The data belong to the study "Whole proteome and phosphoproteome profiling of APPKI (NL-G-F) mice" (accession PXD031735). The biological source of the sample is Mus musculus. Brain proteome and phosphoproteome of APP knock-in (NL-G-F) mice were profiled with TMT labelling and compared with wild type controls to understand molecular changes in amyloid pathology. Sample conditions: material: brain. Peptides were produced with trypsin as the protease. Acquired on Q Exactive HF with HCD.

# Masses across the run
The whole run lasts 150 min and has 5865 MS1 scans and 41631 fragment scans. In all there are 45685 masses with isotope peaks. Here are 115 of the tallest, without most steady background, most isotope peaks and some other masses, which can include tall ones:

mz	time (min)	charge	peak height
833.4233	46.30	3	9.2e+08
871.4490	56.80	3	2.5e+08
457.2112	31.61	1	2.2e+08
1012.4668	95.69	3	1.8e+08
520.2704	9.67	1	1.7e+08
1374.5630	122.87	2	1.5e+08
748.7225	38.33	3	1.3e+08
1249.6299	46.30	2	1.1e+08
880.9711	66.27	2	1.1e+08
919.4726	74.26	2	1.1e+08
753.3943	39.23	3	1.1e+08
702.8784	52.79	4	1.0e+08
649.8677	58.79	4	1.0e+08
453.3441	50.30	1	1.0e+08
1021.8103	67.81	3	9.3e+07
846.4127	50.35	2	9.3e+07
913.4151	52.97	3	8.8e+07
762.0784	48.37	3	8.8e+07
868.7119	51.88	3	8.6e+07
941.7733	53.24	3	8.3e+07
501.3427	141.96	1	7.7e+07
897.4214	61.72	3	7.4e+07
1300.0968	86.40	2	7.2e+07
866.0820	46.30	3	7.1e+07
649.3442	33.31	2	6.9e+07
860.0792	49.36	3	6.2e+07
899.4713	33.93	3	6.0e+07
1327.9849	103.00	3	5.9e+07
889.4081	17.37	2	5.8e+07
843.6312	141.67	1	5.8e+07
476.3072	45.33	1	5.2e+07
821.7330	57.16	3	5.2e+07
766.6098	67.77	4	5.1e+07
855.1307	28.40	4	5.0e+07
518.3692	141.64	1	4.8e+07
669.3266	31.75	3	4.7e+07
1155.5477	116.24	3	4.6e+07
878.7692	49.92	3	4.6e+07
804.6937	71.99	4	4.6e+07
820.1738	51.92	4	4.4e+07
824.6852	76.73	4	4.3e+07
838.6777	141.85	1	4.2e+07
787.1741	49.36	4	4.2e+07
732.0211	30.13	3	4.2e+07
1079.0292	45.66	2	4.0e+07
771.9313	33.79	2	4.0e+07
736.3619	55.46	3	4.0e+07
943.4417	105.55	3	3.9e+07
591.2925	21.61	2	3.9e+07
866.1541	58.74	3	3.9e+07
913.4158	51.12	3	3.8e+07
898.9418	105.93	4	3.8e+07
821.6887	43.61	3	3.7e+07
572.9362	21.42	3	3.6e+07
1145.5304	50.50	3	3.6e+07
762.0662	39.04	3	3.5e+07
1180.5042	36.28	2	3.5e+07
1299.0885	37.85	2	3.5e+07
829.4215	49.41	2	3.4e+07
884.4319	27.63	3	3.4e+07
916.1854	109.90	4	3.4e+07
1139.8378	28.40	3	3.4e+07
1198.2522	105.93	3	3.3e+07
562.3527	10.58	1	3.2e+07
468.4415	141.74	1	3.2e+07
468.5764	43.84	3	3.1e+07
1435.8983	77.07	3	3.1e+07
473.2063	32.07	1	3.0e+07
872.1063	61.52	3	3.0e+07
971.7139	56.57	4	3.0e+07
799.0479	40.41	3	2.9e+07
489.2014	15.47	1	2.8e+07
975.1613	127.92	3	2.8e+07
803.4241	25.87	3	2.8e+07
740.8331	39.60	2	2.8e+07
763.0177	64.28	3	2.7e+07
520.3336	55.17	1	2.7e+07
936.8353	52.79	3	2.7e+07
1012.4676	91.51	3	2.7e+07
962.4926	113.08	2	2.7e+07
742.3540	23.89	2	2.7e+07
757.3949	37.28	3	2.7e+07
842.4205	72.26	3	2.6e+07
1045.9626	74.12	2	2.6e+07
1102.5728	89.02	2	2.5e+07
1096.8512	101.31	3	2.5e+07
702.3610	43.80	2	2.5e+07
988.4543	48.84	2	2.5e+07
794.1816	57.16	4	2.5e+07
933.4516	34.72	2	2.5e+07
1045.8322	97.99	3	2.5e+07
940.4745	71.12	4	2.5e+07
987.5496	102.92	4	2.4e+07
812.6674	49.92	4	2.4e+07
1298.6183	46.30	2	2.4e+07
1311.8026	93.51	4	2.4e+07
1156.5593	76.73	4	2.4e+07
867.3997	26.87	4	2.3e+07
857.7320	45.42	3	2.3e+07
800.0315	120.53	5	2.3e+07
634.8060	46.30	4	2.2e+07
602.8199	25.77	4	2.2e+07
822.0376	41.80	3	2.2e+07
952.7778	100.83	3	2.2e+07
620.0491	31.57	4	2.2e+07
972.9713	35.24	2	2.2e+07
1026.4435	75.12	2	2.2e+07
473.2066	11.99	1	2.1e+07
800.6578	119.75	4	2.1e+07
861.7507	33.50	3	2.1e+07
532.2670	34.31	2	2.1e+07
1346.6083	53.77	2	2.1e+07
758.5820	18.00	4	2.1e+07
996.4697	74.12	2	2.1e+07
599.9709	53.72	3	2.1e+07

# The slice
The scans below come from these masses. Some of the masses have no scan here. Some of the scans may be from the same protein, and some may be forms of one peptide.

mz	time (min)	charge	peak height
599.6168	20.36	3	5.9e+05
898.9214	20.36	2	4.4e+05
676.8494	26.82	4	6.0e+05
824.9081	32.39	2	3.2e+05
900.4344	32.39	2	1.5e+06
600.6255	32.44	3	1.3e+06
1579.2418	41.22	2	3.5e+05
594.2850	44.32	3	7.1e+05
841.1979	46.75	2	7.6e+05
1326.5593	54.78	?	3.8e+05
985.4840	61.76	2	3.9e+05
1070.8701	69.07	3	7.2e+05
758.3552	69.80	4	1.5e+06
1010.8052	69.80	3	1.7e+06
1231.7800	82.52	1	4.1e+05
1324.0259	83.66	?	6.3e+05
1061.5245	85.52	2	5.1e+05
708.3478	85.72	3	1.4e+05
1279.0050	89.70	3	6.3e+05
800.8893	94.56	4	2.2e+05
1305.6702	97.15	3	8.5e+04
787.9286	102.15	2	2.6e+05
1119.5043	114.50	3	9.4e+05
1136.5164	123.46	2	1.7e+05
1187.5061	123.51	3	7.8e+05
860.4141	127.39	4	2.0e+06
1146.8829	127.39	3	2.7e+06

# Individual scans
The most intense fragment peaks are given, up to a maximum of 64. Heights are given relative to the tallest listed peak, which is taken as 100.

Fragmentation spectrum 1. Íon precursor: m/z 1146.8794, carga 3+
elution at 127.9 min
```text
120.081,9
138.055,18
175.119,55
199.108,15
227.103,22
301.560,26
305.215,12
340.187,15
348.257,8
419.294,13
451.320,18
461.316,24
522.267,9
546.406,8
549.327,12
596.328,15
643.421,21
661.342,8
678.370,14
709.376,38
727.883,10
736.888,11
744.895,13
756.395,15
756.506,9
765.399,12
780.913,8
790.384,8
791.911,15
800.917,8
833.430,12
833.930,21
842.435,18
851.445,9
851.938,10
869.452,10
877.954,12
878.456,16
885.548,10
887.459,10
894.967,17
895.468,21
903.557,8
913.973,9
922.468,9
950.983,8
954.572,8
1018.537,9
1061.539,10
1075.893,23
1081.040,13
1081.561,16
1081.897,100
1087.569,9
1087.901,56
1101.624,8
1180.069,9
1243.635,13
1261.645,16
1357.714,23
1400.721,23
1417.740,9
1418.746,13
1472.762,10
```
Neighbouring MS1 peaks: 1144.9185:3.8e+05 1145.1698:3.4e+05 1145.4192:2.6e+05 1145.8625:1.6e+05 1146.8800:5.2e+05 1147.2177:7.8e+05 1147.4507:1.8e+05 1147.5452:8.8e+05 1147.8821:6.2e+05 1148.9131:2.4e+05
Suggested sequence: [TMTpro]-RLSLES[Phospho]EGANEGAT[Phospho]AAPELSALEEAFRR
Match probability: 45%
Also possible: [TMTpro]-RLS[Phospho]LESEGANEGAT[Phospho]AAPELSALEEAFRR, probability 45%
Localization is not certain.
Matched peaks, taking the likeliest candidate: [(175.119, "y1"), (549.327, "y4"), (678.370, "y5"), (596.328, "y10²⁺"), (1417.740, "y12"), (709.376, "y12²⁺"), (744.895, "y13²⁺"), (461.316, "b1"), (903.557, "b5"), (661.342, "y5-NH3"), (790.384, "y6-NH3"), (1061.539, "y9-NH3"), (1400.721, "y12-NH3"), (643.421, "b3-H2O"), (756.506, "b4-H2O"), (885.548, "b5-H2O"), (1101.624, "b7-H3PO4"), (1472.762, "b11-H3PO4"), (736.888, "b11-H3PO4²⁺"), (765.399, "b12-H3PO4²⁺"), (800.917, "b13-H3PO4²⁺"), (546.406, "a2"), (340.187, "internal PEL"), (120.081, "imm(F)"), (305.215, "cleaved tag"), (1418.746, "y12+i")]

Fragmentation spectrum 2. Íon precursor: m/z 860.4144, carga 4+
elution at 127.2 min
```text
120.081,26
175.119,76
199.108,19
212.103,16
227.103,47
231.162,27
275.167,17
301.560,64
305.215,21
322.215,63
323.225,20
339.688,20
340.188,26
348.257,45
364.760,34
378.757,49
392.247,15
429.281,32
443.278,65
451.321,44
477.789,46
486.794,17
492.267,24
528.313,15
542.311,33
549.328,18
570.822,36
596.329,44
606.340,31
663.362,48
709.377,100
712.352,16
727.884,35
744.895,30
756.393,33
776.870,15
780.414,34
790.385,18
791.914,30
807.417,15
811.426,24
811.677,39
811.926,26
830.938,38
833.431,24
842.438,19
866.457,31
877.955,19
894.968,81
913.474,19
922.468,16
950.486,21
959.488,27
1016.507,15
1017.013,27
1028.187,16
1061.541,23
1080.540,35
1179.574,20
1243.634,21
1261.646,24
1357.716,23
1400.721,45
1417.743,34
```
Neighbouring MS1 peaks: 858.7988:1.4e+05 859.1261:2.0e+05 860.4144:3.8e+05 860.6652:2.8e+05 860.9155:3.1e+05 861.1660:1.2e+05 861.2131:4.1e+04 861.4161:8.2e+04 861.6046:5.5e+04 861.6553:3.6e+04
Suggested sequence: [TMTpro]-RLS[Phospho]LES[Phospho]EGANEGATAAPELSALEEAFRR
Match probability: 99%
Matched peaks: [(175.119, "y1"), (549.328, "y4"), (275.167, "y4²⁺"), (339.688, "y5²⁺"), (807.417, "y6"), (596.329, "y10²⁺"), (1417.743, "y12"), (709.377, "y12²⁺"), (744.895, "y13²⁺"), (780.414, "y14²⁺"), (830.938, "y15²⁺"), (866.457, "y16²⁺"), (894.968, "y17²⁺"), (959.488, "y18²⁺"), (1016.507, "y19²⁺"), (1080.540, "y21²⁺"), (231.162, "b1²⁺"), (492.267, "b5²⁺"), (790.385, "y6-NH3"), (1061.541, "y9-NH3"), (1400.721, "y12-NH3"), (950.486, "y18-H2O²⁺"), (1179.574, "y23-H3PO4²⁺"), (322.215, "b3-H3PO4²⁺"), (378.757, "b4-H3PO4²⁺"), (443.278, "b5-H3PO4²⁺"), (712.352, "b10-H3PO4²⁺"), (776.870, "b11-H3PO4²⁺"), (199.108, "internal PE-CO"), (227.103, "internal PE"), (340.188, "internal PEL"), (120.081, "imm(F)"), (305.215, "cleaved tag"), (1017.013, "y19²⁺+i")]

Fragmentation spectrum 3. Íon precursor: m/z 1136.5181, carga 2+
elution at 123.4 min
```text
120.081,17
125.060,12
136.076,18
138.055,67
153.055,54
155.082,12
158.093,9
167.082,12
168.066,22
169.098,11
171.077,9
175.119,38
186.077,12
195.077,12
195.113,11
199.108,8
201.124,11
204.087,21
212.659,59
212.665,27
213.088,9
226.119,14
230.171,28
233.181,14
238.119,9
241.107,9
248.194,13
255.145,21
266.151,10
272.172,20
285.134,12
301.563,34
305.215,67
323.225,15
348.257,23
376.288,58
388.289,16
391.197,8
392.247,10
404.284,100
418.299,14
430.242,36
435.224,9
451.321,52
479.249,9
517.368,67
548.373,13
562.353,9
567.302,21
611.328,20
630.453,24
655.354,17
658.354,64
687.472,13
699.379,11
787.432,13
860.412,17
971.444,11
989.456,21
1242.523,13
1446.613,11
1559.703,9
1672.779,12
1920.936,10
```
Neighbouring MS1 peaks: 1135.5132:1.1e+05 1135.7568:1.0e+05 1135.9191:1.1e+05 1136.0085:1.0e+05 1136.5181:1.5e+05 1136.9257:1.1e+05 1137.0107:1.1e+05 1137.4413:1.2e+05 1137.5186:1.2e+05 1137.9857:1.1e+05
Suggested sequence: [TMTpro]-VLLGFS[Phospho]S[Phospho]DESDVEASPR
Match probability: 90%
Matched peaks: [(175.119, "y1"), (272.172, "y2"), (430.242, "y4"), (658.354, "y6"), (860.412, "y8"), (989.456, "y9"), (404.284, "b1"), (517.368, "b2"), (630.453, "b3"), (687.472, "b4"), (158.093, "y1-NH3"), (255.145, "y2-NH3"), (971.444, "y9-H2O"), (376.288, "a1"), (120.081, "imm(F)"), (305.215, "cleaved tag")]

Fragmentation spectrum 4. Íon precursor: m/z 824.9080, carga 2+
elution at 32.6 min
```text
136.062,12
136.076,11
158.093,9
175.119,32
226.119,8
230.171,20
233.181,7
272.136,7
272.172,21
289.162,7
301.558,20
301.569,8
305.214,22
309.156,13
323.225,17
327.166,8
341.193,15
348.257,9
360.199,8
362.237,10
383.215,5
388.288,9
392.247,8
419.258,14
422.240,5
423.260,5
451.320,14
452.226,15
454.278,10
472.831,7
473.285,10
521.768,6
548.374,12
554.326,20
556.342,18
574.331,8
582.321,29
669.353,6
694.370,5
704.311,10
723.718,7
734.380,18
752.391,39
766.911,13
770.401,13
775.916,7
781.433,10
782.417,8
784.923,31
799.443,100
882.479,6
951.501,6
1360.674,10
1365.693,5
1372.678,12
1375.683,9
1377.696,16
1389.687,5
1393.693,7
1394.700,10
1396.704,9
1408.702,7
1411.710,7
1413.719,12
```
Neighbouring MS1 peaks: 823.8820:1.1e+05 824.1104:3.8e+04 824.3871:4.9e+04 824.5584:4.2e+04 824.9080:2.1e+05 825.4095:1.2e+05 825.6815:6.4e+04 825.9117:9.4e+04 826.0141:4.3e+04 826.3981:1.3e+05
Suggested sequence: [TMTpro]-GGYST[Phospho]PQTLANR
Match probability: 99%
Matched peaks: [(175.119, "y1"), (289.162, "y2"), (360.199, "y3"), (473.285, "y4"), (574.331, "y5"), (799.443, "y7"), (362.237, "b1"), (419.258, "b2"), (582.321, "b3"), (669.353, "b4"), (158.093, "y1-NH3"), (272.136, "y2-NH3"), (781.433, "y7-H2O"), (782.417, "y7-NH3"), (882.479, "y8-H3PO4"), (752.391, "b5-H3PO4"), (554.326, "a3"), (775.916, "precursor-H3PO4²⁺"), (226.119, "internal PQ"), (309.156, "internal PQT-H2O"), (327.166, "internal PQT"), (136.076, "imm(Y)"), (305.214, "cleaved tag")]

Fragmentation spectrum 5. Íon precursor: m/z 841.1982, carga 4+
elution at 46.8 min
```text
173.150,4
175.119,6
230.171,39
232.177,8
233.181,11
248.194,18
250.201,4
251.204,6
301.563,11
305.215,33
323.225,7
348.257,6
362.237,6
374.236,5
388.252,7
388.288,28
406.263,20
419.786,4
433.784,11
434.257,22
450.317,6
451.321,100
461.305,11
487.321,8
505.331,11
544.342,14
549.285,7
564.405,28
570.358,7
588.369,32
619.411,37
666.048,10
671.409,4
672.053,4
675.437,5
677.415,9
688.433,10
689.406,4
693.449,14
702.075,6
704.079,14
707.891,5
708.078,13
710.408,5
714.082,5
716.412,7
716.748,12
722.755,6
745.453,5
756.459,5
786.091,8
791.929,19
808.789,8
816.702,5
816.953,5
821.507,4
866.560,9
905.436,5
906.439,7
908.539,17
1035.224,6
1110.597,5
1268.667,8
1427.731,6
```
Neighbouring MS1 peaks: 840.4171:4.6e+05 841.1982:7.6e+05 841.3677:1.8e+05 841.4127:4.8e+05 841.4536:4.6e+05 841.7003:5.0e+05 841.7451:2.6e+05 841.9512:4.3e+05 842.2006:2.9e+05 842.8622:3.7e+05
Suggested sequence: [TMTpro]-EK[TMTpro]PNS[Phospho]GGTK[TMTpro]SDSASDSQEIK[TMTpro]
Match probability: 30%
Also possible: [TMTpro]-EK[TMTpro]PNSGGTK[TMTpro]S[Phospho]DSASDSQEIK[TMTpro], probability 30%; [TMTpro]-EK[TMTpro]PNSGGT[Phospho]K[TMTpro]SDSASDSQEIK[TMTpro], probability 15%; [TMTpro]-EK[TMTpro]PNSGGTK[TMTpro]SDS[Phospho]ASDSQEIK[TMTpro], probability 10%
Localization is not certain.
Matched peaks, taking the likeliest candidate: [(451.321, "y1"), (564.405, "y2"), (693.449, "y3"), (821.507, "y4"), (908.539, "y5"), (1110.597, "y7"), (1268.667, "y9"), (434.257, "b1"), (866.560, "b2"), (433.784, "b2²⁺"), (675.437, "y3-H2O"), (406.263, "a1"), (816.702, "precursor-H3PO4⁴⁺"), (305.215, "cleaved tag"), (816.953, "precursor-H3PO4⁴⁺+i")]

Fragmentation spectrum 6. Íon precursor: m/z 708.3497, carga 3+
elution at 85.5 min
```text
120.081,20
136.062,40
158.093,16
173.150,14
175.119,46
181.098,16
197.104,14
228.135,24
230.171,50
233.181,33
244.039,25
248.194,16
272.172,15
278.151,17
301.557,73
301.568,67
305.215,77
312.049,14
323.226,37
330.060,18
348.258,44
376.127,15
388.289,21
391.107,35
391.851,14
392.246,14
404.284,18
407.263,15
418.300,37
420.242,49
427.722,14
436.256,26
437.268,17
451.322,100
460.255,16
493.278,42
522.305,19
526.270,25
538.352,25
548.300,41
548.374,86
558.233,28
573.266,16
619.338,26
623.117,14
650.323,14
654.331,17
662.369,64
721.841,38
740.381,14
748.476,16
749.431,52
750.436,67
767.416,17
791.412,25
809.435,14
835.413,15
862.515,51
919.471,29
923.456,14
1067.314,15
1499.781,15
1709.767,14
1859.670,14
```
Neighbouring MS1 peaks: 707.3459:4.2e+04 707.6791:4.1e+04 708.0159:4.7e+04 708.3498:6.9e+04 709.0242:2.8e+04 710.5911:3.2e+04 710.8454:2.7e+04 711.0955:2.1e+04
Suggested sequence: [TMTpro]-LEDEQPPT[Phospho]LS[Phospho]PK[TMTpro] as its M+1 isotope
Match probability: 99%
Matched peaks: [(451.322, "y1"), (548.374, "y2"), (418.300, "b1"), (662.369, "b3"), (791.412, "b4"), (919.471, "b5"), (721.841, "y9-H2O²⁺"), (376.127, "internal PPT[Phospho]"), (305.215, "cleaved tag")]

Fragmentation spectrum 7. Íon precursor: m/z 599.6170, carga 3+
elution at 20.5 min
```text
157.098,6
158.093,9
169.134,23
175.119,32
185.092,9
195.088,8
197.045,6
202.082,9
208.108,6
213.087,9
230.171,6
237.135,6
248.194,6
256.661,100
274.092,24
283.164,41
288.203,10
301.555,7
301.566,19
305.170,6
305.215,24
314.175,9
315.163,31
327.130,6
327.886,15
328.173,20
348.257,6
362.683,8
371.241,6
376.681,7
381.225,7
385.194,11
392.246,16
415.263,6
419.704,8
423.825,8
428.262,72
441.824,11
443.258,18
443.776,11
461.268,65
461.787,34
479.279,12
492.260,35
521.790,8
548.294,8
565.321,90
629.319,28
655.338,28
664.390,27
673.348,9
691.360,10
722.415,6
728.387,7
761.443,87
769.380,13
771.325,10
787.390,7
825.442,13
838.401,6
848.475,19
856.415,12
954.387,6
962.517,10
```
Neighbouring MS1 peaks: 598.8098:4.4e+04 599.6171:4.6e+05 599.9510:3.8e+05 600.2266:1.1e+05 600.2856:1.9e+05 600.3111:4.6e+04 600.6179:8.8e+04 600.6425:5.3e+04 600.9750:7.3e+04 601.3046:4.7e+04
Suggested sequence: [TMTpro]-SS[Phospho]PDNSPVHGM[Oxidation]LR
Match probability: 80%
Also possible: [TMTpro]-SSPDNS[Phospho]PVHGM[Oxidation]LR, probability 15%
Localization is not certain.
Matched peaks, taking the likeliest candidate: [(175.119, "y1"), (288.203, "y2"), (492.260, "y4"), (629.319, "y5"), (315.163, "y5²⁺"), (728.387, "y6"), (825.442, "y7"), (392.246, "b1"), (771.325, "b4"), (158.093, "y1-NH3"), (371.241, "y3-CH4SO"), (428.262, "y4-CH4SO"), (565.321, "y5-CH4SO"), (283.164, "y5-CH4SO²⁺"), (664.390, "y6-CH4SO"), (761.443, "y7-CH4SO"), (848.475, "y8-CH4SO"), (962.517, "y9-CH4SO"), (461.268, "b2-H3PO4"), (673.348, "b4-H3PO4"), (787.390, "b5-H3PO4"), (954.387, "b6-H2O"), (327.130, "internal PDN"), (305.215, "cleaved tag")]

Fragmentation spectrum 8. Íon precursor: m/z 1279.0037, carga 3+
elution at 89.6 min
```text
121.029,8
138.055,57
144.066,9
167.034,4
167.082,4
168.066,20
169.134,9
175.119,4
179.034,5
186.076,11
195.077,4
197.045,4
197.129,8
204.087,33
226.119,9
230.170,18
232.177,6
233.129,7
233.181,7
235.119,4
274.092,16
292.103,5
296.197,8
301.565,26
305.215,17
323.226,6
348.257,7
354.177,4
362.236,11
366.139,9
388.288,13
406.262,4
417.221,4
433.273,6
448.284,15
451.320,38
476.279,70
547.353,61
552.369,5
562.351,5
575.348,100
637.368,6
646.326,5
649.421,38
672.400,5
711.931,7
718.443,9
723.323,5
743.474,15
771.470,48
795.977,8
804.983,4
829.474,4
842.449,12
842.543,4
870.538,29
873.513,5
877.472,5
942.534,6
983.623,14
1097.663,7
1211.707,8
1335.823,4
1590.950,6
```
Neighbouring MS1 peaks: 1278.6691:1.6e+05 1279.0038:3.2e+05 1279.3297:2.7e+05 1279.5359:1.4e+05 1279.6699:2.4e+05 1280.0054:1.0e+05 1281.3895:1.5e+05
Suggested sequence: [TMTpro]-GNVPVVLNNPYSENEQSPASGK[TMTpro]QS[Phospho]PTK[TMTpro] as its M+1 isotope
Match probability: 98%
Matched peaks: [(451.320, "y1"), (552.369, "y2"), (649.421, "y3"), (362.236, "b1"), (476.279, "b2"), (575.348, "b3"), (672.400, "b4"), (771.470, "b5"), (870.538, "b6"), (983.623, "b7"), (1097.663, "b8"), (1211.707, "b9"), (718.443, "y4-H3PO4"), (1335.823, "y7-H3PO4"), (711.931, "y8-H3PO4²⁺"), (1590.950, "y10-H3PO4"), (795.977, "y10-H3PO4²⁺"), (448.284, "a2"), (547.353, "a3"), (743.474, "a5"), (842.543, "a6"), (169.134, "internal VP-CO"), (197.129, "internal VP"), (296.197, "internal VPV"), (637.368, "internal PVVLNN"), (873.513, "internal PASGK[TMTpro]Q"), (305.215, "cleaved tag")]

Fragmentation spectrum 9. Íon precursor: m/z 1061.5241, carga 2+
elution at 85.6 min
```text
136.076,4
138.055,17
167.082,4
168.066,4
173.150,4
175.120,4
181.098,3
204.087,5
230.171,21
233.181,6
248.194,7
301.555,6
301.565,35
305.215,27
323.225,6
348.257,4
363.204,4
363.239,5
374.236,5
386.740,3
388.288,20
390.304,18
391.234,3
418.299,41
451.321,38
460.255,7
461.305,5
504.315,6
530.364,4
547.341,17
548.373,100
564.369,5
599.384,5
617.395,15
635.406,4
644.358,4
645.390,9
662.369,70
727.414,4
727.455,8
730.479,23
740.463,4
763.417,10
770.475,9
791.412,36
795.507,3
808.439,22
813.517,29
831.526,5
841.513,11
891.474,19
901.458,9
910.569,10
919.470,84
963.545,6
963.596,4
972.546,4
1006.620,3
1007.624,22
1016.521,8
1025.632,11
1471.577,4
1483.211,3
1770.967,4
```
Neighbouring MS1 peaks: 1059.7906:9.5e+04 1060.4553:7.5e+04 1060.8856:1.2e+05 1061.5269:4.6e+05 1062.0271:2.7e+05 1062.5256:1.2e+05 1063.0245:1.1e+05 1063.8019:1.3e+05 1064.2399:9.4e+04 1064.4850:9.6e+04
Suggested sequence: [TMTpro]-LEDEQPPT[Phospho]LS[Phospho]PK[TMTpro]
Match probability: 99%
Matched peaks: [(451.321, "y1"), (548.373, "y2"), (418.299, "b1"), (547.341, "b2"), (662.369, "b3"), (791.412, "b4"), (919.470, "b5"), (1016.521, "b6"), (530.364, "y2-H2O"), (617.395, "y3-H3PO4"), (730.479, "y4-H3PO4"), (644.358, "b3-H2O"), (901.458, "b5-H2O"), (390.304, "a1"), (763.417, "a4"), (891.474, "a5"), (305.215, "cleaved tag")]

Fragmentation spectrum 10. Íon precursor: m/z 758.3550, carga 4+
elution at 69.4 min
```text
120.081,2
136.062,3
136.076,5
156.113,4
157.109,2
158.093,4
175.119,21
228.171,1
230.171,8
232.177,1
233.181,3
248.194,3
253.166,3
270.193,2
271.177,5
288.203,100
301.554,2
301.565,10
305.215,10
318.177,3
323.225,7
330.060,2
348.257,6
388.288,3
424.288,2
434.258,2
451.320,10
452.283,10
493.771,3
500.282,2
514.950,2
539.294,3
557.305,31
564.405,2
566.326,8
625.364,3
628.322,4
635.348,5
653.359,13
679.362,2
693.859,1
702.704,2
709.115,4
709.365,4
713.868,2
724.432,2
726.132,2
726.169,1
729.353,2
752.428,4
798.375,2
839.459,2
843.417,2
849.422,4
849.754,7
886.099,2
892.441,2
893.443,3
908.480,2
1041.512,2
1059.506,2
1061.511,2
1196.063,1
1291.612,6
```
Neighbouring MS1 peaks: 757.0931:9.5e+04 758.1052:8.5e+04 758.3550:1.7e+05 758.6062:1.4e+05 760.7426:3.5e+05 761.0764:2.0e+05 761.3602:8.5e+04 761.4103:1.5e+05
Suggested sequence: [TMTpro]-FNSVSSYSDSRK[TMTpro]S[Phospho]S[Phospho]GDGPDLR as its M+1 isotope
Match probability: 30%
Also possible: [TMTpro]-FNSVSSYSDS[Phospho]RK[TMTpro]SS[Phospho]GDGPDLR as its M+1 isotope, probability 25%; [TMTpro]-FNSVSS[Phospho]YSDSRK[TMTpro]SS[Phospho]GDGPDLR as its M+1 isotope, probability 10%; [TMTpro]-FNSVSSYSDS[Phospho]RK[TMTpro]S[Phospho]SGDGPDLR as its M+1 isotope, probability 5%; something unlisted, probability 30%
Localization is not certain.
Matched peaks, taking the likeliest candidate: [(175.119, "y1"), (288.203, "y2"), (500.282, "y4"), (557.305, "y5"), (729.353, "y7"), (452.283, "b1"), (566.326, "b2"), (653.359, "b3"), (752.428, "b4"), (839.459, "b5"), (1291.612, "b9"), (157.109, "y1-H2O"), (158.093, "y1-NH3"), (270.193, "y2-H2O"), (271.177, "y2-NH3"), (539.294, "y5-H2O"), (798.375, "y8-H3PO4"), (635.348, "b3-H2O"), (908.480, "b6-H2O"), (424.288, "a1"), (625.364, "a3"), (724.432, "a4"), (120.081, "imm(F)"), (136.076, "imm(Y)"), (305.215, "cleaved tag")]

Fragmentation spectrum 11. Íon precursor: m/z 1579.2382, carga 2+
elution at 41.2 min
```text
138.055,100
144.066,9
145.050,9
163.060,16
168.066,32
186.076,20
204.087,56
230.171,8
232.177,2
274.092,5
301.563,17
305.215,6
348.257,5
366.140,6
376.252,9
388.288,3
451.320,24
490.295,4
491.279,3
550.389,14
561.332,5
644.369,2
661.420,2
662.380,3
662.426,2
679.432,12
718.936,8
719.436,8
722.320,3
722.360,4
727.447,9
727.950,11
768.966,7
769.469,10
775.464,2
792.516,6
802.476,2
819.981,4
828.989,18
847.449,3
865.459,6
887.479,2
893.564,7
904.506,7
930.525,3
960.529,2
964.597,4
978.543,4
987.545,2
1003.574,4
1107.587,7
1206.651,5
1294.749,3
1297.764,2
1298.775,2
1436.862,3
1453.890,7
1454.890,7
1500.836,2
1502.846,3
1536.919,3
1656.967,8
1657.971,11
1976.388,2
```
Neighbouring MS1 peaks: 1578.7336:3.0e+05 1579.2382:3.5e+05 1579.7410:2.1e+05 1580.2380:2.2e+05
Suggested sequence: [TMTpro]-AN[Glycan:HexNAc2Hex8]ATIEVK[TMTpro] as its M+1 isotope
Match probability: 90%
Matched peaks: [(451.320, "y1"), (550.389, "y2"), (679.432, "y3"), (792.516, "y4"), (893.564, "y5"), (964.597, "y6"), (376.252, "b1"), (490.295, "b2"), (561.332, "b3"), (662.380, "b4"), (775.464, "b5"), (904.506, "b6"), (1003.574, "b7"), (661.420, "y3-H2O"), (644.369, "b4-H2O"), (887.479, "b6-NH3"), (348.257, "a1"), (138.055, "oxonium HexNAc fragment"), (144.066, "oxonium HexNAc fragment"), (168.066, "oxonium HexNAc-2H2O"), (186.076, "oxonium HexNAc-H2O"), (204.087, "oxonium HexNAc"), (366.140, "oxonium HexHexNAc"), (727.447, "Y0²⁺"), (828.989, "Y1²⁺"), (930.525, "Y2²⁺"), (1453.890, "Y0"), (1656.967, "Y1"), (305.215, "cleaved tag"), (662.426, "y3-H2O+i"), (727.950, "Y0²⁺+i"), (1454.890, "Y0+i"), (1657.971, "Y1+i")]

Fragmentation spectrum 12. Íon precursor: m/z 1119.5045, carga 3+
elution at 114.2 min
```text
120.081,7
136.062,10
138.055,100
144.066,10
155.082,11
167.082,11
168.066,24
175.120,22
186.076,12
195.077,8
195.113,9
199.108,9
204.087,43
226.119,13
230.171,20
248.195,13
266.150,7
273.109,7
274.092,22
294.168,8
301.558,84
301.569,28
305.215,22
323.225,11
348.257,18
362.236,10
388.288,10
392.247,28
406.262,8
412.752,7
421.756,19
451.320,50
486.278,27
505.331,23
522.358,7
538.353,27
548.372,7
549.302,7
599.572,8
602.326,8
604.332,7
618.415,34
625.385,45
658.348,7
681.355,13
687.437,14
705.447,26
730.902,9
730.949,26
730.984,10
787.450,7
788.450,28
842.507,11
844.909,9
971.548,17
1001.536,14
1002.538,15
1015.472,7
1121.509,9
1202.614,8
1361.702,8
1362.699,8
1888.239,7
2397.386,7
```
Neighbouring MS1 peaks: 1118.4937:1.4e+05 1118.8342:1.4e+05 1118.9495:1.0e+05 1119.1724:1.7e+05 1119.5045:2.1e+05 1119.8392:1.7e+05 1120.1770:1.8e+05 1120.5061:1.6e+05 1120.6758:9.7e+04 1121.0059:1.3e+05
Suggested sequence: [TMTpro]-SLLSHEFQDET[Phospho]DTEEET[Phospho]LYSSK[TMTpro]
Match probability: 60%
Also possible: [TMTpro]-SLLSHEFQDET[Phospho]DT[Phospho]EEETLYSSK[TMTpro], probability 30%
Localization is not certain.
Matched peaks, taking the likeliest candidate: [(451.320, "y1"), (538.353, "y2"), (625.385, "y3"), (788.450, "y4"), (392.247, "b1"), (505.331, "b2"), (618.415, "b3"), (705.447, "b4"), (842.507, "b5"), (421.756, "b5²⁺"), (971.548, "b6"), (486.278, "b6²⁺"), (1361.702, "b9"), (681.355, "b9²⁺"), (687.437, "b4-H2O"), (412.752, "b5-H2O²⁺"), (844.909, "b12-H3PO4²⁺"), (120.081, "imm(F)"), (305.215, "cleaved tag"), (1362.699, "b9+i")]

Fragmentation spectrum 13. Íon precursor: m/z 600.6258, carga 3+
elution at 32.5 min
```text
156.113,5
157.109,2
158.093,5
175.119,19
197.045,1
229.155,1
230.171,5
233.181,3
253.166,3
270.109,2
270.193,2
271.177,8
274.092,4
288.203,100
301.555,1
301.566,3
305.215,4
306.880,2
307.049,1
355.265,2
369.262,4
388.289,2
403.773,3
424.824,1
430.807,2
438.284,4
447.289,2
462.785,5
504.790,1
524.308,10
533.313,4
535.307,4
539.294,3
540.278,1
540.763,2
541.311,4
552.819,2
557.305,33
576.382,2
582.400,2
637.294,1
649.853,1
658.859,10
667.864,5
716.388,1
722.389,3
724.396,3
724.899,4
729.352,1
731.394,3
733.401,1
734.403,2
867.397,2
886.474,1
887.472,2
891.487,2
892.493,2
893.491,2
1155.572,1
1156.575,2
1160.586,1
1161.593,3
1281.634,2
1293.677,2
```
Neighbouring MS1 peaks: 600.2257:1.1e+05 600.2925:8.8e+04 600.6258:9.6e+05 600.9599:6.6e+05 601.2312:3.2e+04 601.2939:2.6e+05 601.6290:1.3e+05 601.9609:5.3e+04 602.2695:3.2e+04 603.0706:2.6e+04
Suggested sequence: [TMTpro]-K[TMTpro]S[Phospho]S[Phospho]GDGPDLR
Match probability: 99%
Matched peaks: [(175.119, "y1"), (288.203, "y2"), (557.305, "y5"), (729.352, "y7"), (369.262, "b1²⁺"), (157.109, "y1-H2O"), (158.093, "y1-NH3"), (270.193, "y2-H2O"), (271.177, "y2-NH3"), (539.294, "y5-H2O"), (540.278, "y5-NH3"), (403.773, "b2-H3PO4²⁺"), (270.109, "internal DGP"), (305.215, "cleaved tag")]

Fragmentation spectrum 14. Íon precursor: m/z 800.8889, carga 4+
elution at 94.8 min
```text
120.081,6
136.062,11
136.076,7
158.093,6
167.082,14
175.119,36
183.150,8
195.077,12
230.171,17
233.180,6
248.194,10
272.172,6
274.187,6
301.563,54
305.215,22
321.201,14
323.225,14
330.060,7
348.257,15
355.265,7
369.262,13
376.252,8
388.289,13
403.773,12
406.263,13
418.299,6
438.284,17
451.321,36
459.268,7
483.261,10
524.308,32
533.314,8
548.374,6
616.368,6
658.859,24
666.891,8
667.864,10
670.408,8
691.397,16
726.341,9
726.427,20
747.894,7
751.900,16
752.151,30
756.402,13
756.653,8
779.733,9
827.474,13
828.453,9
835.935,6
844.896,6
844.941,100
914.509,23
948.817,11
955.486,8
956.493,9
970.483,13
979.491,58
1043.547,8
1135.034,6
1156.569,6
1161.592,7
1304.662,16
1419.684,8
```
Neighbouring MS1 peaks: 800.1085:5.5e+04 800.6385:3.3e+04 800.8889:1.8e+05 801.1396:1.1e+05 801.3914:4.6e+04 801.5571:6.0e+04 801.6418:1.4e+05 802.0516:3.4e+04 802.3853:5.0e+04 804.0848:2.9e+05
Suggested sequence: [TMTpro]-K[TMTpro]S[Phospho]S[Phospho]GDGPDLRDNFESTGPLANVR
Match probability: 99%
Matched peaks: [(175.119, "y1"), (274.187, "y2"), (459.268, "y4"), (726.427, "y7"), (827.474, "y8"), (914.509, "y9"), (1043.547, "y10"), (1304.662, "y12"), (1419.684, "y13"), (844.941, "y15²⁺"), (979.491, "y18²⁺"), (369.262, "b1²⁺"), (158.093, "y1-NH3"), (835.935, "y15-H2O²⁺"), (970.483, "y18-H2O²⁺"), (403.773, "b2-H3PO4²⁺"), (120.081, "imm(F)"), (305.215, "cleaved tag")]

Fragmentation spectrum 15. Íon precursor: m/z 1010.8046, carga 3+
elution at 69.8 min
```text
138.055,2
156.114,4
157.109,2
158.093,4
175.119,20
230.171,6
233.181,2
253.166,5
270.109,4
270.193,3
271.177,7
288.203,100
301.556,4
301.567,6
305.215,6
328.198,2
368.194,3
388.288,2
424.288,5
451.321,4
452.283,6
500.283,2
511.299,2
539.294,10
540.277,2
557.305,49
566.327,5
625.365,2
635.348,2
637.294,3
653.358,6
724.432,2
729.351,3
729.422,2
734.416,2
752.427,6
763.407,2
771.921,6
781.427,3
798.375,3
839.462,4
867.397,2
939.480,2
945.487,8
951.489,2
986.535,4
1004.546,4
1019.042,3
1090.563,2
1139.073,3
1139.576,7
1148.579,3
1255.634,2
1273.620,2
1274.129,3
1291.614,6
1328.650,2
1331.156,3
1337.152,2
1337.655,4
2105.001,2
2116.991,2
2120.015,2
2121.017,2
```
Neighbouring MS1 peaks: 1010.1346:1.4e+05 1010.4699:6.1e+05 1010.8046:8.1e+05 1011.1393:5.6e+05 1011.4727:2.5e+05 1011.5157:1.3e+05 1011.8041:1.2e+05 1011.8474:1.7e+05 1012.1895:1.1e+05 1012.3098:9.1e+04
Suggested sequence: [TMTpro]-FNSVSSYSDSRK[TMTpro]S[Phospho]S[Phospho]GDGPDLR as its M+1 isotope
Match probability: 40%
Also possible: [TMTpro]-FNSVSSYSDS[Phospho]RK[TMTpro]SS[Phospho]GDGPDLR as its M+1 isotope, probability 30%; [TMTpro]-FNSVSSYSDS[Phospho]RK[TMTpro]S[Phospho]SGDGPDLR as its M+1 isotope, probability 5%; [TMTpro]-FNSVSS[Phospho]YSDSRK[TMTpro]SS[Phospho]GDGPDLR as its M+1 isotope, probability 5%; something unlisted, probability 20%
Localization is not certain.
Matched peaks, taking the likeliest candidate: [(175.119, "y1"), (288.203, "y2"), (500.283, "y4"), (557.305, "y5"), (729.351, "y7"), (452.283, "b1"), (566.327, "b2"), (653.358, "b3"), (752.427, "b4"), (839.462, "b5"), (1291.614, "b9"), (157.109, "y1-H2O"), (158.093, "y1-NH3"), (270.193, "y2-H2O"), (271.177, "y2-NH3"), (539.294, "y5-H2O"), (540.277, "y5-NH3"), (798.375, "y8-H3PO4"), (635.348, "b3-H2O"), (734.416, "b4-H2O"), (424.288, "a1"), (625.365, "a3"), (724.432, "a4"), (270.109, "internal DGP"), (305.215, "cleaved tag")]

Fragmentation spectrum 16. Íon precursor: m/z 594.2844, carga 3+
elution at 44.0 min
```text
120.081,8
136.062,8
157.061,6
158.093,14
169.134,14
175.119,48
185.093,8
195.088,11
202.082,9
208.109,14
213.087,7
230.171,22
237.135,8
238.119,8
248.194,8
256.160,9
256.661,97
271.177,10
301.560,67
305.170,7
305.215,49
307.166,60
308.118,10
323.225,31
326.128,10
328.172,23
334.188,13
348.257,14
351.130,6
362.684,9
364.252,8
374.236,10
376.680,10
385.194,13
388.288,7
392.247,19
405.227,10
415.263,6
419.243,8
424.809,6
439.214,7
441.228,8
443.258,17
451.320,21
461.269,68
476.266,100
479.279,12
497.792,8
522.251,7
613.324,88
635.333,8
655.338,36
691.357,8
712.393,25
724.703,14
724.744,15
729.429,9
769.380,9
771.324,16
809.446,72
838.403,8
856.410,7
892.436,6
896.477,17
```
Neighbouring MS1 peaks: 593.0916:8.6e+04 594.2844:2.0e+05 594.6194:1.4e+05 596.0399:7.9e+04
Suggested sequence: [TMTpro]-SSPDNS[Phospho]PVHGMLR
Match probability: 55%
Also possible: [TMTpro]-SS[Phospho]PDNSPVHGMLR, probability 45%
Localization is not certain.
Matched peaks, taking the likeliest candidate: [(175.119, "y1"), (419.243, "y3"), (476.266, "y4"), (613.324, "y5"), (307.166, "y5²⁺"), (712.393, "y6"), (809.446, "y7"), (405.227, "y7²⁺"), (392.247, "b1"), (479.279, "b2"), (691.357, "b4"), (158.093, "y1-NH3"), (271.177, "y2-NH3"), (461.269, "b2-H2O"), (364.252, "a1"), (185.093, "internal SP"), (195.088, "internal HG"), (213.087, "internal PD"), (237.135, "internal VH"), (326.128, "internal HGM"), (334.188, "internal PVH"), (439.214, "internal HGML"), (522.251, "internal PVHGM"), (635.333, "internal PVHGML"), (305.215, "cleaved tag")]

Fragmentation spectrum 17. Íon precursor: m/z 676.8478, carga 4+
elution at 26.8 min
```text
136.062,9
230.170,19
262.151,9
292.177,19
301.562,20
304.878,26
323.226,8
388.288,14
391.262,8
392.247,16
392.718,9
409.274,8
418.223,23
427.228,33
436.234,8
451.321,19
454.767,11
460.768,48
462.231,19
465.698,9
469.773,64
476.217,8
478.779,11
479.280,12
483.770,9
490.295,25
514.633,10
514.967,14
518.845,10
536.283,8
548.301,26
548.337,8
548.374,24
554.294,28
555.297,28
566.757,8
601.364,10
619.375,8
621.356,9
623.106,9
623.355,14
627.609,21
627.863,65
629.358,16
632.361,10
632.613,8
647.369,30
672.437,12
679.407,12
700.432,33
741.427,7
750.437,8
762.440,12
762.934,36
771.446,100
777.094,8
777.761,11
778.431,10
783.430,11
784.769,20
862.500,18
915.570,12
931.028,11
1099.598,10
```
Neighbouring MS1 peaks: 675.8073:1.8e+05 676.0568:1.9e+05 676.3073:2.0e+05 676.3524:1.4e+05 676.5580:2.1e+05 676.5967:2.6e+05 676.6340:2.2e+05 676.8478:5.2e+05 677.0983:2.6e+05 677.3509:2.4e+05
Suggested sequence: [TMTpro]-SSS[Phospho]VHS[Phospho]IPSTANRPNRPK[TMTpro] as its M+1 isotope
Match probability: 55%
Also possible: [TMTpro]-SSS[Phospho]VHSIPS[Phospho]TANRPNRPK[TMTpro] as its M+1 isotope, probability 35%
Localization is not certain.
Matched peaks, taking the likeliest candidate: [(451.321, "y1"), (548.374, "y2"), (915.570, "y5"), (679.407, "y9²⁺"), (771.446, "y11²⁺"), (514.633, "y11³⁺"), (392.247, "b1"), (479.280, "b2"), (762.440, "y11-H2O²⁺"), (762.934, "y11-NH3²⁺"), (862.500, "y13-H3PO4²⁺"), (931.028, "y14-H3PO4²⁺"), (548.301, "b3-H3PO4"), (647.369, "b4-H3PO4"), (392.718, "b5-H3PO4²⁺"), (476.217, "b6-H3PO4²⁺"), (514.967, "y11³⁺+i")]

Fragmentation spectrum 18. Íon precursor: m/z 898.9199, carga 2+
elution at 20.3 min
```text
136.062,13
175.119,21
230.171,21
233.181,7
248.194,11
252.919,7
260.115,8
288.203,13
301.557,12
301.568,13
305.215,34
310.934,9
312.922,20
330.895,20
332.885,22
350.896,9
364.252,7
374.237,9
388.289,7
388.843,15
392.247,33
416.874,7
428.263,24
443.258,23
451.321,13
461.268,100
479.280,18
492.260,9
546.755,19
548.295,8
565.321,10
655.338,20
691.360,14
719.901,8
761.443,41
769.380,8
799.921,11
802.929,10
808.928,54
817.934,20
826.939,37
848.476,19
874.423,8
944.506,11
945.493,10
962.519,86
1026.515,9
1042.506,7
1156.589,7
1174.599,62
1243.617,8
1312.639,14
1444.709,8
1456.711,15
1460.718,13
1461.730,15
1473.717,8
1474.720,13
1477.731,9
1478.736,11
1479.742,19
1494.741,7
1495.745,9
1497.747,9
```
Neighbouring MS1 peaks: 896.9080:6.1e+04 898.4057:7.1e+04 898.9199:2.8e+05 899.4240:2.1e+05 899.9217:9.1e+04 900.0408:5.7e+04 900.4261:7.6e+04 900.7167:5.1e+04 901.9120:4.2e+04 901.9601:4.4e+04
Suggested sequence: [TMTpro]-SSPDNS[Phospho]PVHGM[Oxidation]LR
Match probability: 95%
Matched peaks: [(175.119, "y1"), (288.203, "y2"), (492.260, "y4"), (392.247, "b1"), (479.280, "b2"), (691.360, "b4"), (428.263, "y4-CH4SO"), (565.321, "y5-CH4SO"), (761.443, "y7-CH4SO"), (461.268, "b2-H2O"), (874.423, "b6-H3PO4"), (364.252, "a1"), (305.215, "cleaved tag")]

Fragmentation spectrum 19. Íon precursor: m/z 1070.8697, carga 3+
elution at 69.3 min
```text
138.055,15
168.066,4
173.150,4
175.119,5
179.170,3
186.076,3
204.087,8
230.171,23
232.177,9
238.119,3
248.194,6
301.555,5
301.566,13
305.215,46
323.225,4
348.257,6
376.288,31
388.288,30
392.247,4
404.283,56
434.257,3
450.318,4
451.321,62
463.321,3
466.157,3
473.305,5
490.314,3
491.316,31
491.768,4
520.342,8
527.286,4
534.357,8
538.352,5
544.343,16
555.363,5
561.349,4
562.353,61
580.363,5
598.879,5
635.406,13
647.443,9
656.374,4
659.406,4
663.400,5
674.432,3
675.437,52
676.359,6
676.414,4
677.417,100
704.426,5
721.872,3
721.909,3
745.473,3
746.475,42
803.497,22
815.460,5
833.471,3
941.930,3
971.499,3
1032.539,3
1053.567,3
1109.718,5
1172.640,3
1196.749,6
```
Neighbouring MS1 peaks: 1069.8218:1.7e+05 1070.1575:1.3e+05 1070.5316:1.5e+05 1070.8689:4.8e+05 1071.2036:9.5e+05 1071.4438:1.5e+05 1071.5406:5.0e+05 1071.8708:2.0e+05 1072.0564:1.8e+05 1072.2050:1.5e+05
Suggested sequence: [TMTpro]-VSALAGPS[Phospho]SDDENEEESK[TMTpro]PEK[TMTpro]
Match probability: 60%
Also possible: [TMTpro]-VSALAGPSS[Phospho]DDENEEESK[TMTpro]PEK[TMTpro], probability 40%
Localization is not certain.
Matched peaks, taking the likeliest candidate: [(451.321, "y1"), (580.363, "y2"), (677.417, "y3"), (1109.718, "y4"), (555.363, "y4²⁺"), (1196.749, "y5"), (598.879, "y5²⁺"), (663.400, "y6²⁺"), (971.499, "y11²⁺"), (404.283, "b1"), (491.316, "b2"), (562.353, "b3"), (675.437, "b4"), (746.475, "b5"), (803.497, "b6"), (659.406, "y3-H2O"), (473.305, "b2-H2O"), (544.343, "b3-H2O"), (376.288, "a1"), (463.321, "a2"), (534.357, "a3"), (647.443, "a4"), (520.342, "internal SK[TMTpro]"), (305.215, "cleaved tag")]

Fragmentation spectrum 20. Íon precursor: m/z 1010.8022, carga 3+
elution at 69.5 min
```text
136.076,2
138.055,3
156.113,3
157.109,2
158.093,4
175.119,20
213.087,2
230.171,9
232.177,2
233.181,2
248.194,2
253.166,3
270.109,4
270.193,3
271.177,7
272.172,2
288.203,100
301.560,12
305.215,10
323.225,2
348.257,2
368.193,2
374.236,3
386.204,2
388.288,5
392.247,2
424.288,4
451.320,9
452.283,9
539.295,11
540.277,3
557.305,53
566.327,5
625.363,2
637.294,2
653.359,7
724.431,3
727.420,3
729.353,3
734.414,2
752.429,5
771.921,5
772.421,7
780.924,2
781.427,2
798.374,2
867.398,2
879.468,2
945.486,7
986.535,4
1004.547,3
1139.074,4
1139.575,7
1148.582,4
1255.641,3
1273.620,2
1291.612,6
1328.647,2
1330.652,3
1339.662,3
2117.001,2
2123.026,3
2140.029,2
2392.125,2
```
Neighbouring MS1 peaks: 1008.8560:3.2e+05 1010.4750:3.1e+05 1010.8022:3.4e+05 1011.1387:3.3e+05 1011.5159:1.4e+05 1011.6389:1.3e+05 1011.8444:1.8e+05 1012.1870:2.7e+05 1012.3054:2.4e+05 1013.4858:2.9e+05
Suggested sequence: [TMTpro]-FNSVS[Phospho]SYSDSRK[TMTpro]SS[Phospho]GDGPDLR as its M+1 isotope
Match probability: 25%
Also possible: [TMTpro]-FNSVSS[Phospho]YSDSRK[TMTpro]SS[Phospho]GDGPDLR as its M+1 isotope, probability 15%; [TMTpro]-FNSVSSYS[Phospho]DSRK[TMTpro]SS[Phospho]GDGPDLR as its M+1 isotope, probability 10%; [TMTpro]-FNSVSSYSDSRK[TMTpro]S[Phospho]S[Phospho]GDGPDLR as its M+1 isotope, probability 5%; something unlisted, probability 45%
Localization is not certain.
Matched peaks, taking the likeliest candidate: [(175.119, "y1"), (288.203, "y2"), (557.305, "y5"), (729.353, "y7"), (452.283, "b1"), (566.327, "b2"), (653.359, "b3"), (752.429, "b4"), (157.109, "y1-H2O"), (158.093, "y1-NH3"), (270.193, "y2-H2O"), (271.177, "y2-NH3"), (386.204, "y3-NH3"), (539.295, "y5-H2O"), (540.277, "y5-NH3"), (798.374, "y8-H3PO4"), (780.924, "y12-H3PO4²⁺"), (734.414, "b4-H2O"), (424.288, "a1"), (625.363, "a3"), (724.431, "a4"), (213.087, "internal PD"), (270.109, "internal DGP"), (136.076, "imm(Y)"), (305.215, "cleaved tag"), (781.427, "y12-H3PO4²⁺+i")]

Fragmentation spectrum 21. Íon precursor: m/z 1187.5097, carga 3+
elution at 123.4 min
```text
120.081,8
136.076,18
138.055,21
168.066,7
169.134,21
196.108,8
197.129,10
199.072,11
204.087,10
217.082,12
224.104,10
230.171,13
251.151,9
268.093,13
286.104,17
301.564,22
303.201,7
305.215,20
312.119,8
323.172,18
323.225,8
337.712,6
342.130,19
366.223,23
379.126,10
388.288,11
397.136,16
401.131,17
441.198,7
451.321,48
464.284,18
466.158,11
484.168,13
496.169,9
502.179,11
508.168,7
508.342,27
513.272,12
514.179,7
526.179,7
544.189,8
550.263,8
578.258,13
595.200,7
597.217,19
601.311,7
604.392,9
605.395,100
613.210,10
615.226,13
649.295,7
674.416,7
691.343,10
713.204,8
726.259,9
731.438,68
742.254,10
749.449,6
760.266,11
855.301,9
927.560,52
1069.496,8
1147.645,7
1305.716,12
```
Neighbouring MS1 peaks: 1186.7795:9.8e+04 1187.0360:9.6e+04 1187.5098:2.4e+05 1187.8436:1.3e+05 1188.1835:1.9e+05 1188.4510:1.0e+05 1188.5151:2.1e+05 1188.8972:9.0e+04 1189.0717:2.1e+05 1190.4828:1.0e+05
Suggested sequence: [Acetyl]-ASES[Phospho]DTEEFYDAPEDVHLGTGYPVGS[Phospho]PGK[TMTpro]
Match probability: 40%
Also possible: [Acetyl]-AS[Phospho]ESDTEEFYDAPEDVHLGTGYPVGS[Phospho]PGK[TMTpro], probability 35%; [Acetyl]-ASESDT[Phospho]EEFYDAPEDVHLGTGYPVGS[Phospho]PGK[TMTpro], probability 10%; something unlisted, probability 15%
Localization is not certain.
Matched peaks, taking the likeliest candidate: [(451.321, "y1"), (508.342, "y2"), (605.395, "y3"), (303.201, "y3²⁺"), (513.272, "y7²⁺"), (713.204, "b6"), (674.416, "y4-H3PO4"), (337.712, "y4-H3PO4²⁺"), (731.438, "y5-H3PO4"), (366.223, "y5-H3PO4²⁺"), (927.560, "y7-H3PO4"), (464.284, "y7-H3PO4²⁺"), (1147.645, "y9-H3PO4"), (1305.716, "y11-H3PO4"), (312.119, "b3-H2O"), (514.179, "b5-H3PO4"), (615.226, "b6-H3PO4"), (169.134, "internal PV-CO"), (197.129, "internal PV"), (199.072, "internal SE-H2O"), (217.082, "internal SE"), (251.151, "internal HL"), (342.130, "internal PED"), (441.198, "internal PEDV"), (578.258, "internal PEDVH"), (691.343, "internal PEDVHL"), (120.081, "imm(F)"), (136.076, "imm(Y)"), (305.215, "cleaved tag")]

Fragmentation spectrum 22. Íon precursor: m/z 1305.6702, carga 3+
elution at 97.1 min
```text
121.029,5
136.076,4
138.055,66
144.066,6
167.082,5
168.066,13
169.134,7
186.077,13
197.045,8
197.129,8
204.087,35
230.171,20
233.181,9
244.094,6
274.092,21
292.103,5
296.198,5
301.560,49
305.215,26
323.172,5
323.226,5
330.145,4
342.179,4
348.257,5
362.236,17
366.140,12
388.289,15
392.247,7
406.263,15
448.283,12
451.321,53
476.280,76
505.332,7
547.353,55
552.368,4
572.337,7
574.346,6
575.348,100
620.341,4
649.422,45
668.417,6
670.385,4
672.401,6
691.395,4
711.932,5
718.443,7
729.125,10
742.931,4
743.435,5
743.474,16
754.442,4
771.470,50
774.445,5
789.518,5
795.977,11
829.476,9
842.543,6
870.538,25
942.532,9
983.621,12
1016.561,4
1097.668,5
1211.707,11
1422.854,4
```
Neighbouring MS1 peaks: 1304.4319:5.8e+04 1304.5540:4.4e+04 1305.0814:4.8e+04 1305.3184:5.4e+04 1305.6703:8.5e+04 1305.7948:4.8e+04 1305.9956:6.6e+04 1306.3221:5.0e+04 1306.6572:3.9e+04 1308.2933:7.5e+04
Suggested sequence: [TMTpro]-GNVPVVLNNPYSENEQS[Phospho]PASGK[TMTpro]QS[Phospho]PTK[TMTpro] as its M+1 isotope
Match probability: 55%
Also possible: [TMTpro]-GNVPVVLNNPYS[Phospho]ENEQSPASGK[TMTpro]QS[Phospho]PTK[TMTpro] as its M+1 isotope, probability 15%; [TMTpro]-GNVPVVLNNPY[Phospho]SENEQSPASGK[TMTpro]QS[Phospho]PTK[TMTpro] as its M+1 isotope, probability 15%
Localization is not certain.
Matched peaks, taking the likeliest candidate: [(451.321, "y1"), (552.368, "y2"), (649.422, "y3"), (362.236, "b1"), (476.280, "b2"), (575.348, "b3"), (672.401, "b4"), (771.470, "b5"), (870.538, "b6"), (983.621, "b7"), (1097.668, "b8"), (1211.707, "b9"), (718.443, "y4-H3PO4"), (668.417, "y7-H3PO4²⁺"), (1422.854, "y8-H3PO4"), (711.932, "y8-H3PO4²⁺"), (795.977, "y10-H3PO4²⁺"), (754.442, "b5-NH3"), (448.283, "a2"), (547.353, "a3"), (743.474, "a5"), (842.543, "a6"), (169.134, "internal VP-CO"), (197.129, "internal VP"), (244.094, "internal EN"), (296.198, "internal VPV"), (342.179, "internal LNN"), (136.076, "imm(Y)"), (305.215, "cleaved tag")]

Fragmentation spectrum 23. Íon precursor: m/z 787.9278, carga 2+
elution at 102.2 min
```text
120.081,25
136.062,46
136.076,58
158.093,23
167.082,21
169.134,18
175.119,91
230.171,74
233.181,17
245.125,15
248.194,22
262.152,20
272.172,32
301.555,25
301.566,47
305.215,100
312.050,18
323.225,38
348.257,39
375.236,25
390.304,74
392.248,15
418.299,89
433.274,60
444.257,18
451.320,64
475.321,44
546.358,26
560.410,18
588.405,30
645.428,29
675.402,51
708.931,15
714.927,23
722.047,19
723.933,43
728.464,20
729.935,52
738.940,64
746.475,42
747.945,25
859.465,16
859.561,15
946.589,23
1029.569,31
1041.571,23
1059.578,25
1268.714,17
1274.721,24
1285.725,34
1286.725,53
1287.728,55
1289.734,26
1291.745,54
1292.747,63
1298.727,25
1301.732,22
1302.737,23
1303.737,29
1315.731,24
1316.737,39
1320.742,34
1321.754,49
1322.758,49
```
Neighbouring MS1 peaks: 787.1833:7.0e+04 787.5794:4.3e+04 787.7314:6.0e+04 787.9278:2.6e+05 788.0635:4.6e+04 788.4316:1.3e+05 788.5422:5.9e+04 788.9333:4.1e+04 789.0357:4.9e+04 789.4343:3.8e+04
Suggested sequence: [TMTpro]-LGLGTLSSS[Phospho]LSR
Match probability: 85%
Also possible: [TMTpro]-LGLGTLSS[Phospho]SLSR, probability 10%
Localization is not certain.
Matched peaks, taking the likeliest candidate: [(175.119, "y1"), (262.152, "y2"), (375.236, "y3"), (418.299, "b1"), (475.321, "b2"), (588.405, "b3"), (645.428, "b4"), (746.475, "b5"), (859.561, "b6"), (946.589, "b7"), (158.093, "y1-NH3"), (245.125, "y2-NH3"), (444.257, "y4-H3PO4"), (1059.578, "y11-H3PO4"), (728.464, "b5-H2O"), (390.304, "a1"), (560.410, "a3"), (738.940, "precursor-H3PO4²⁺"), (305.215, "cleaved tag")]

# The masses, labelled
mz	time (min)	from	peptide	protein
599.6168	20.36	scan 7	[TMTpro]-SS[Phospho]PDNSPVHGM[Oxidation]LR (site uncertain)	Kcnma1
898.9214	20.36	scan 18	[TMTpro]-SSPDNS[Phospho]PVHGM[Oxidation]LR	Kcnma1
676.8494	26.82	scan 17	[TMTpro]-SSS[Phospho]VHS[Phospho]IPSTANRPNRPK[TMTpro] as its M+1 isotope (site uncertain)	Kcnma1
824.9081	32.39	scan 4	[TMTpro]-GGYST[Phospho]PQTLANR	Kcnma1
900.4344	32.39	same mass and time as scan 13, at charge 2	[TMTpro]-K[TMTpro]S[Phospho]S[Phospho]GDGPDLR	Nos1
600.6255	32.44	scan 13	[TMTpro]-K[TMTpro]S[Phospho]S[Phospho]GDGPDLR	Nos1
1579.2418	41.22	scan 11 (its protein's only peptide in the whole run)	[TMTpro]-AN[Glycan:HexNAc2Hex8]ATIEVK[TMTpro] as its M+1 isotope	Nptn (rests on one peptide)
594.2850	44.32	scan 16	[TMTpro]-SSPDNS[Phospho]PVHGMLR (site uncertain)	Kcnma1
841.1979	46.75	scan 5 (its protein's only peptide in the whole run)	[TMTpro]-EK[TMTpro]PNS[Phospho]GGTK[TMTpro]SDSASDSQEIK[TMTpro] (site uncertain)	Nmt2 (rests on one peptide)
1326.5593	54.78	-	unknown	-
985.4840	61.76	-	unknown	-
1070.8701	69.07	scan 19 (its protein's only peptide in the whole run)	[TMTpro]-VSALAGPS[Phospho]SDDENEEESK[TMTpro]PEK[TMTpro] (site uncertain)	Hectd1 (rests on one peptide)
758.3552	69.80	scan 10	[TMTpro]-FNSVSSYSDSRK[TMTpro]S[Phospho]S[Phospho]GDGPDLR as its M+1 isotope (only a guess)	Nos1, if the peptide is right
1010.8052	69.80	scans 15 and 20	[TMTpro]-FNSVSSYSDSRK[TMTpro]S[Phospho]S[Phospho]GDGPDLR as its M+1 isotope (site uncertain)	Nos1
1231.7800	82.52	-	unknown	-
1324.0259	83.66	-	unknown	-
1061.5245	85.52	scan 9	[TMTpro]-LEDEQPPT[Phospho]LS[Phospho]PK[TMTpro]	Kcnma1
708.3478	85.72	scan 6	[TMTpro]-LEDEQPPT[Phospho]LS[Phospho]PK[TMTpro] as its M+1 isotope	Kcnma1
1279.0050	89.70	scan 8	[TMTpro]-GNVPVVLNNPYSENEQSPASGK[TMTpro]QS[Phospho]PTK[TMTpro] as its M+1 isotope	Nos1
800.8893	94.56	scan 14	[TMTpro]-K[TMTpro]S[Phospho]S[Phospho]GDGPDLRDNFESTGPLANVR	Nos1
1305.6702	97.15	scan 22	[TMTpro]-GNVPVVLNNPYSENEQS[Phospho]PASGK[TMTpro]QS[Phospho]PTK[TMTpro] as its M+1 isotope (site uncertain)	Nos1
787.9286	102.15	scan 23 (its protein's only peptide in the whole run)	[TMTpro]-LGLGTLSSS[Phospho]LSR (site uncertain)	Sbf1 (rests on one peptide)
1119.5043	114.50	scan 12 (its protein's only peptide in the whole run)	[TMTpro]-SLLSHEFQDET[Phospho]DTEEET[Phospho]LYSSK[TMTpro] (site uncertain)	Cpd (rests on one peptide)
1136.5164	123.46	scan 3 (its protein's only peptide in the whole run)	[TMTpro]-VLLGFS[Phospho]S[Phospho]DESDVEASPR	Lemd3 (rests on one peptide)
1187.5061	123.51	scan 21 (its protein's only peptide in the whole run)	[Acetyl]-ASES[Phospho]DTEEFYDAPEDVHLGTGYPVGS[Phospho]PGK[TMTpro] (site uncertain)	Wdr44 (rests on one peptide)
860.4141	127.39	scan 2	[TMTpro]-RLS[Phospho]LES[Phospho]EGANEGATAAPELSALEEAFRR	Tppp
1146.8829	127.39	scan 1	[TMTpro]-RLSLES[Phospho]EGANEGAT[Phospho]AAPELSALEEAFRR (site uncertain)	Tppp

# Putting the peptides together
- Scans 4, 6, 7, 9, 16, 17 and 18: 4 peptides of Calcium-activated potassium channel subunit alpha-1 (Kcnma1, Q08460). These scans cover residues 702-713, 923-935, 1057-1068 and 1176-1193 of its 1209 residues.
- Scans 8, 13, 14, 15 and 22: 4 peptides of Nitric oxide synthase 1 (Nos1, Q9Z0J4). These scans cover residues 264-290 and 845-878 of its 1429 residues. Scans 10 and 20 may belong here too.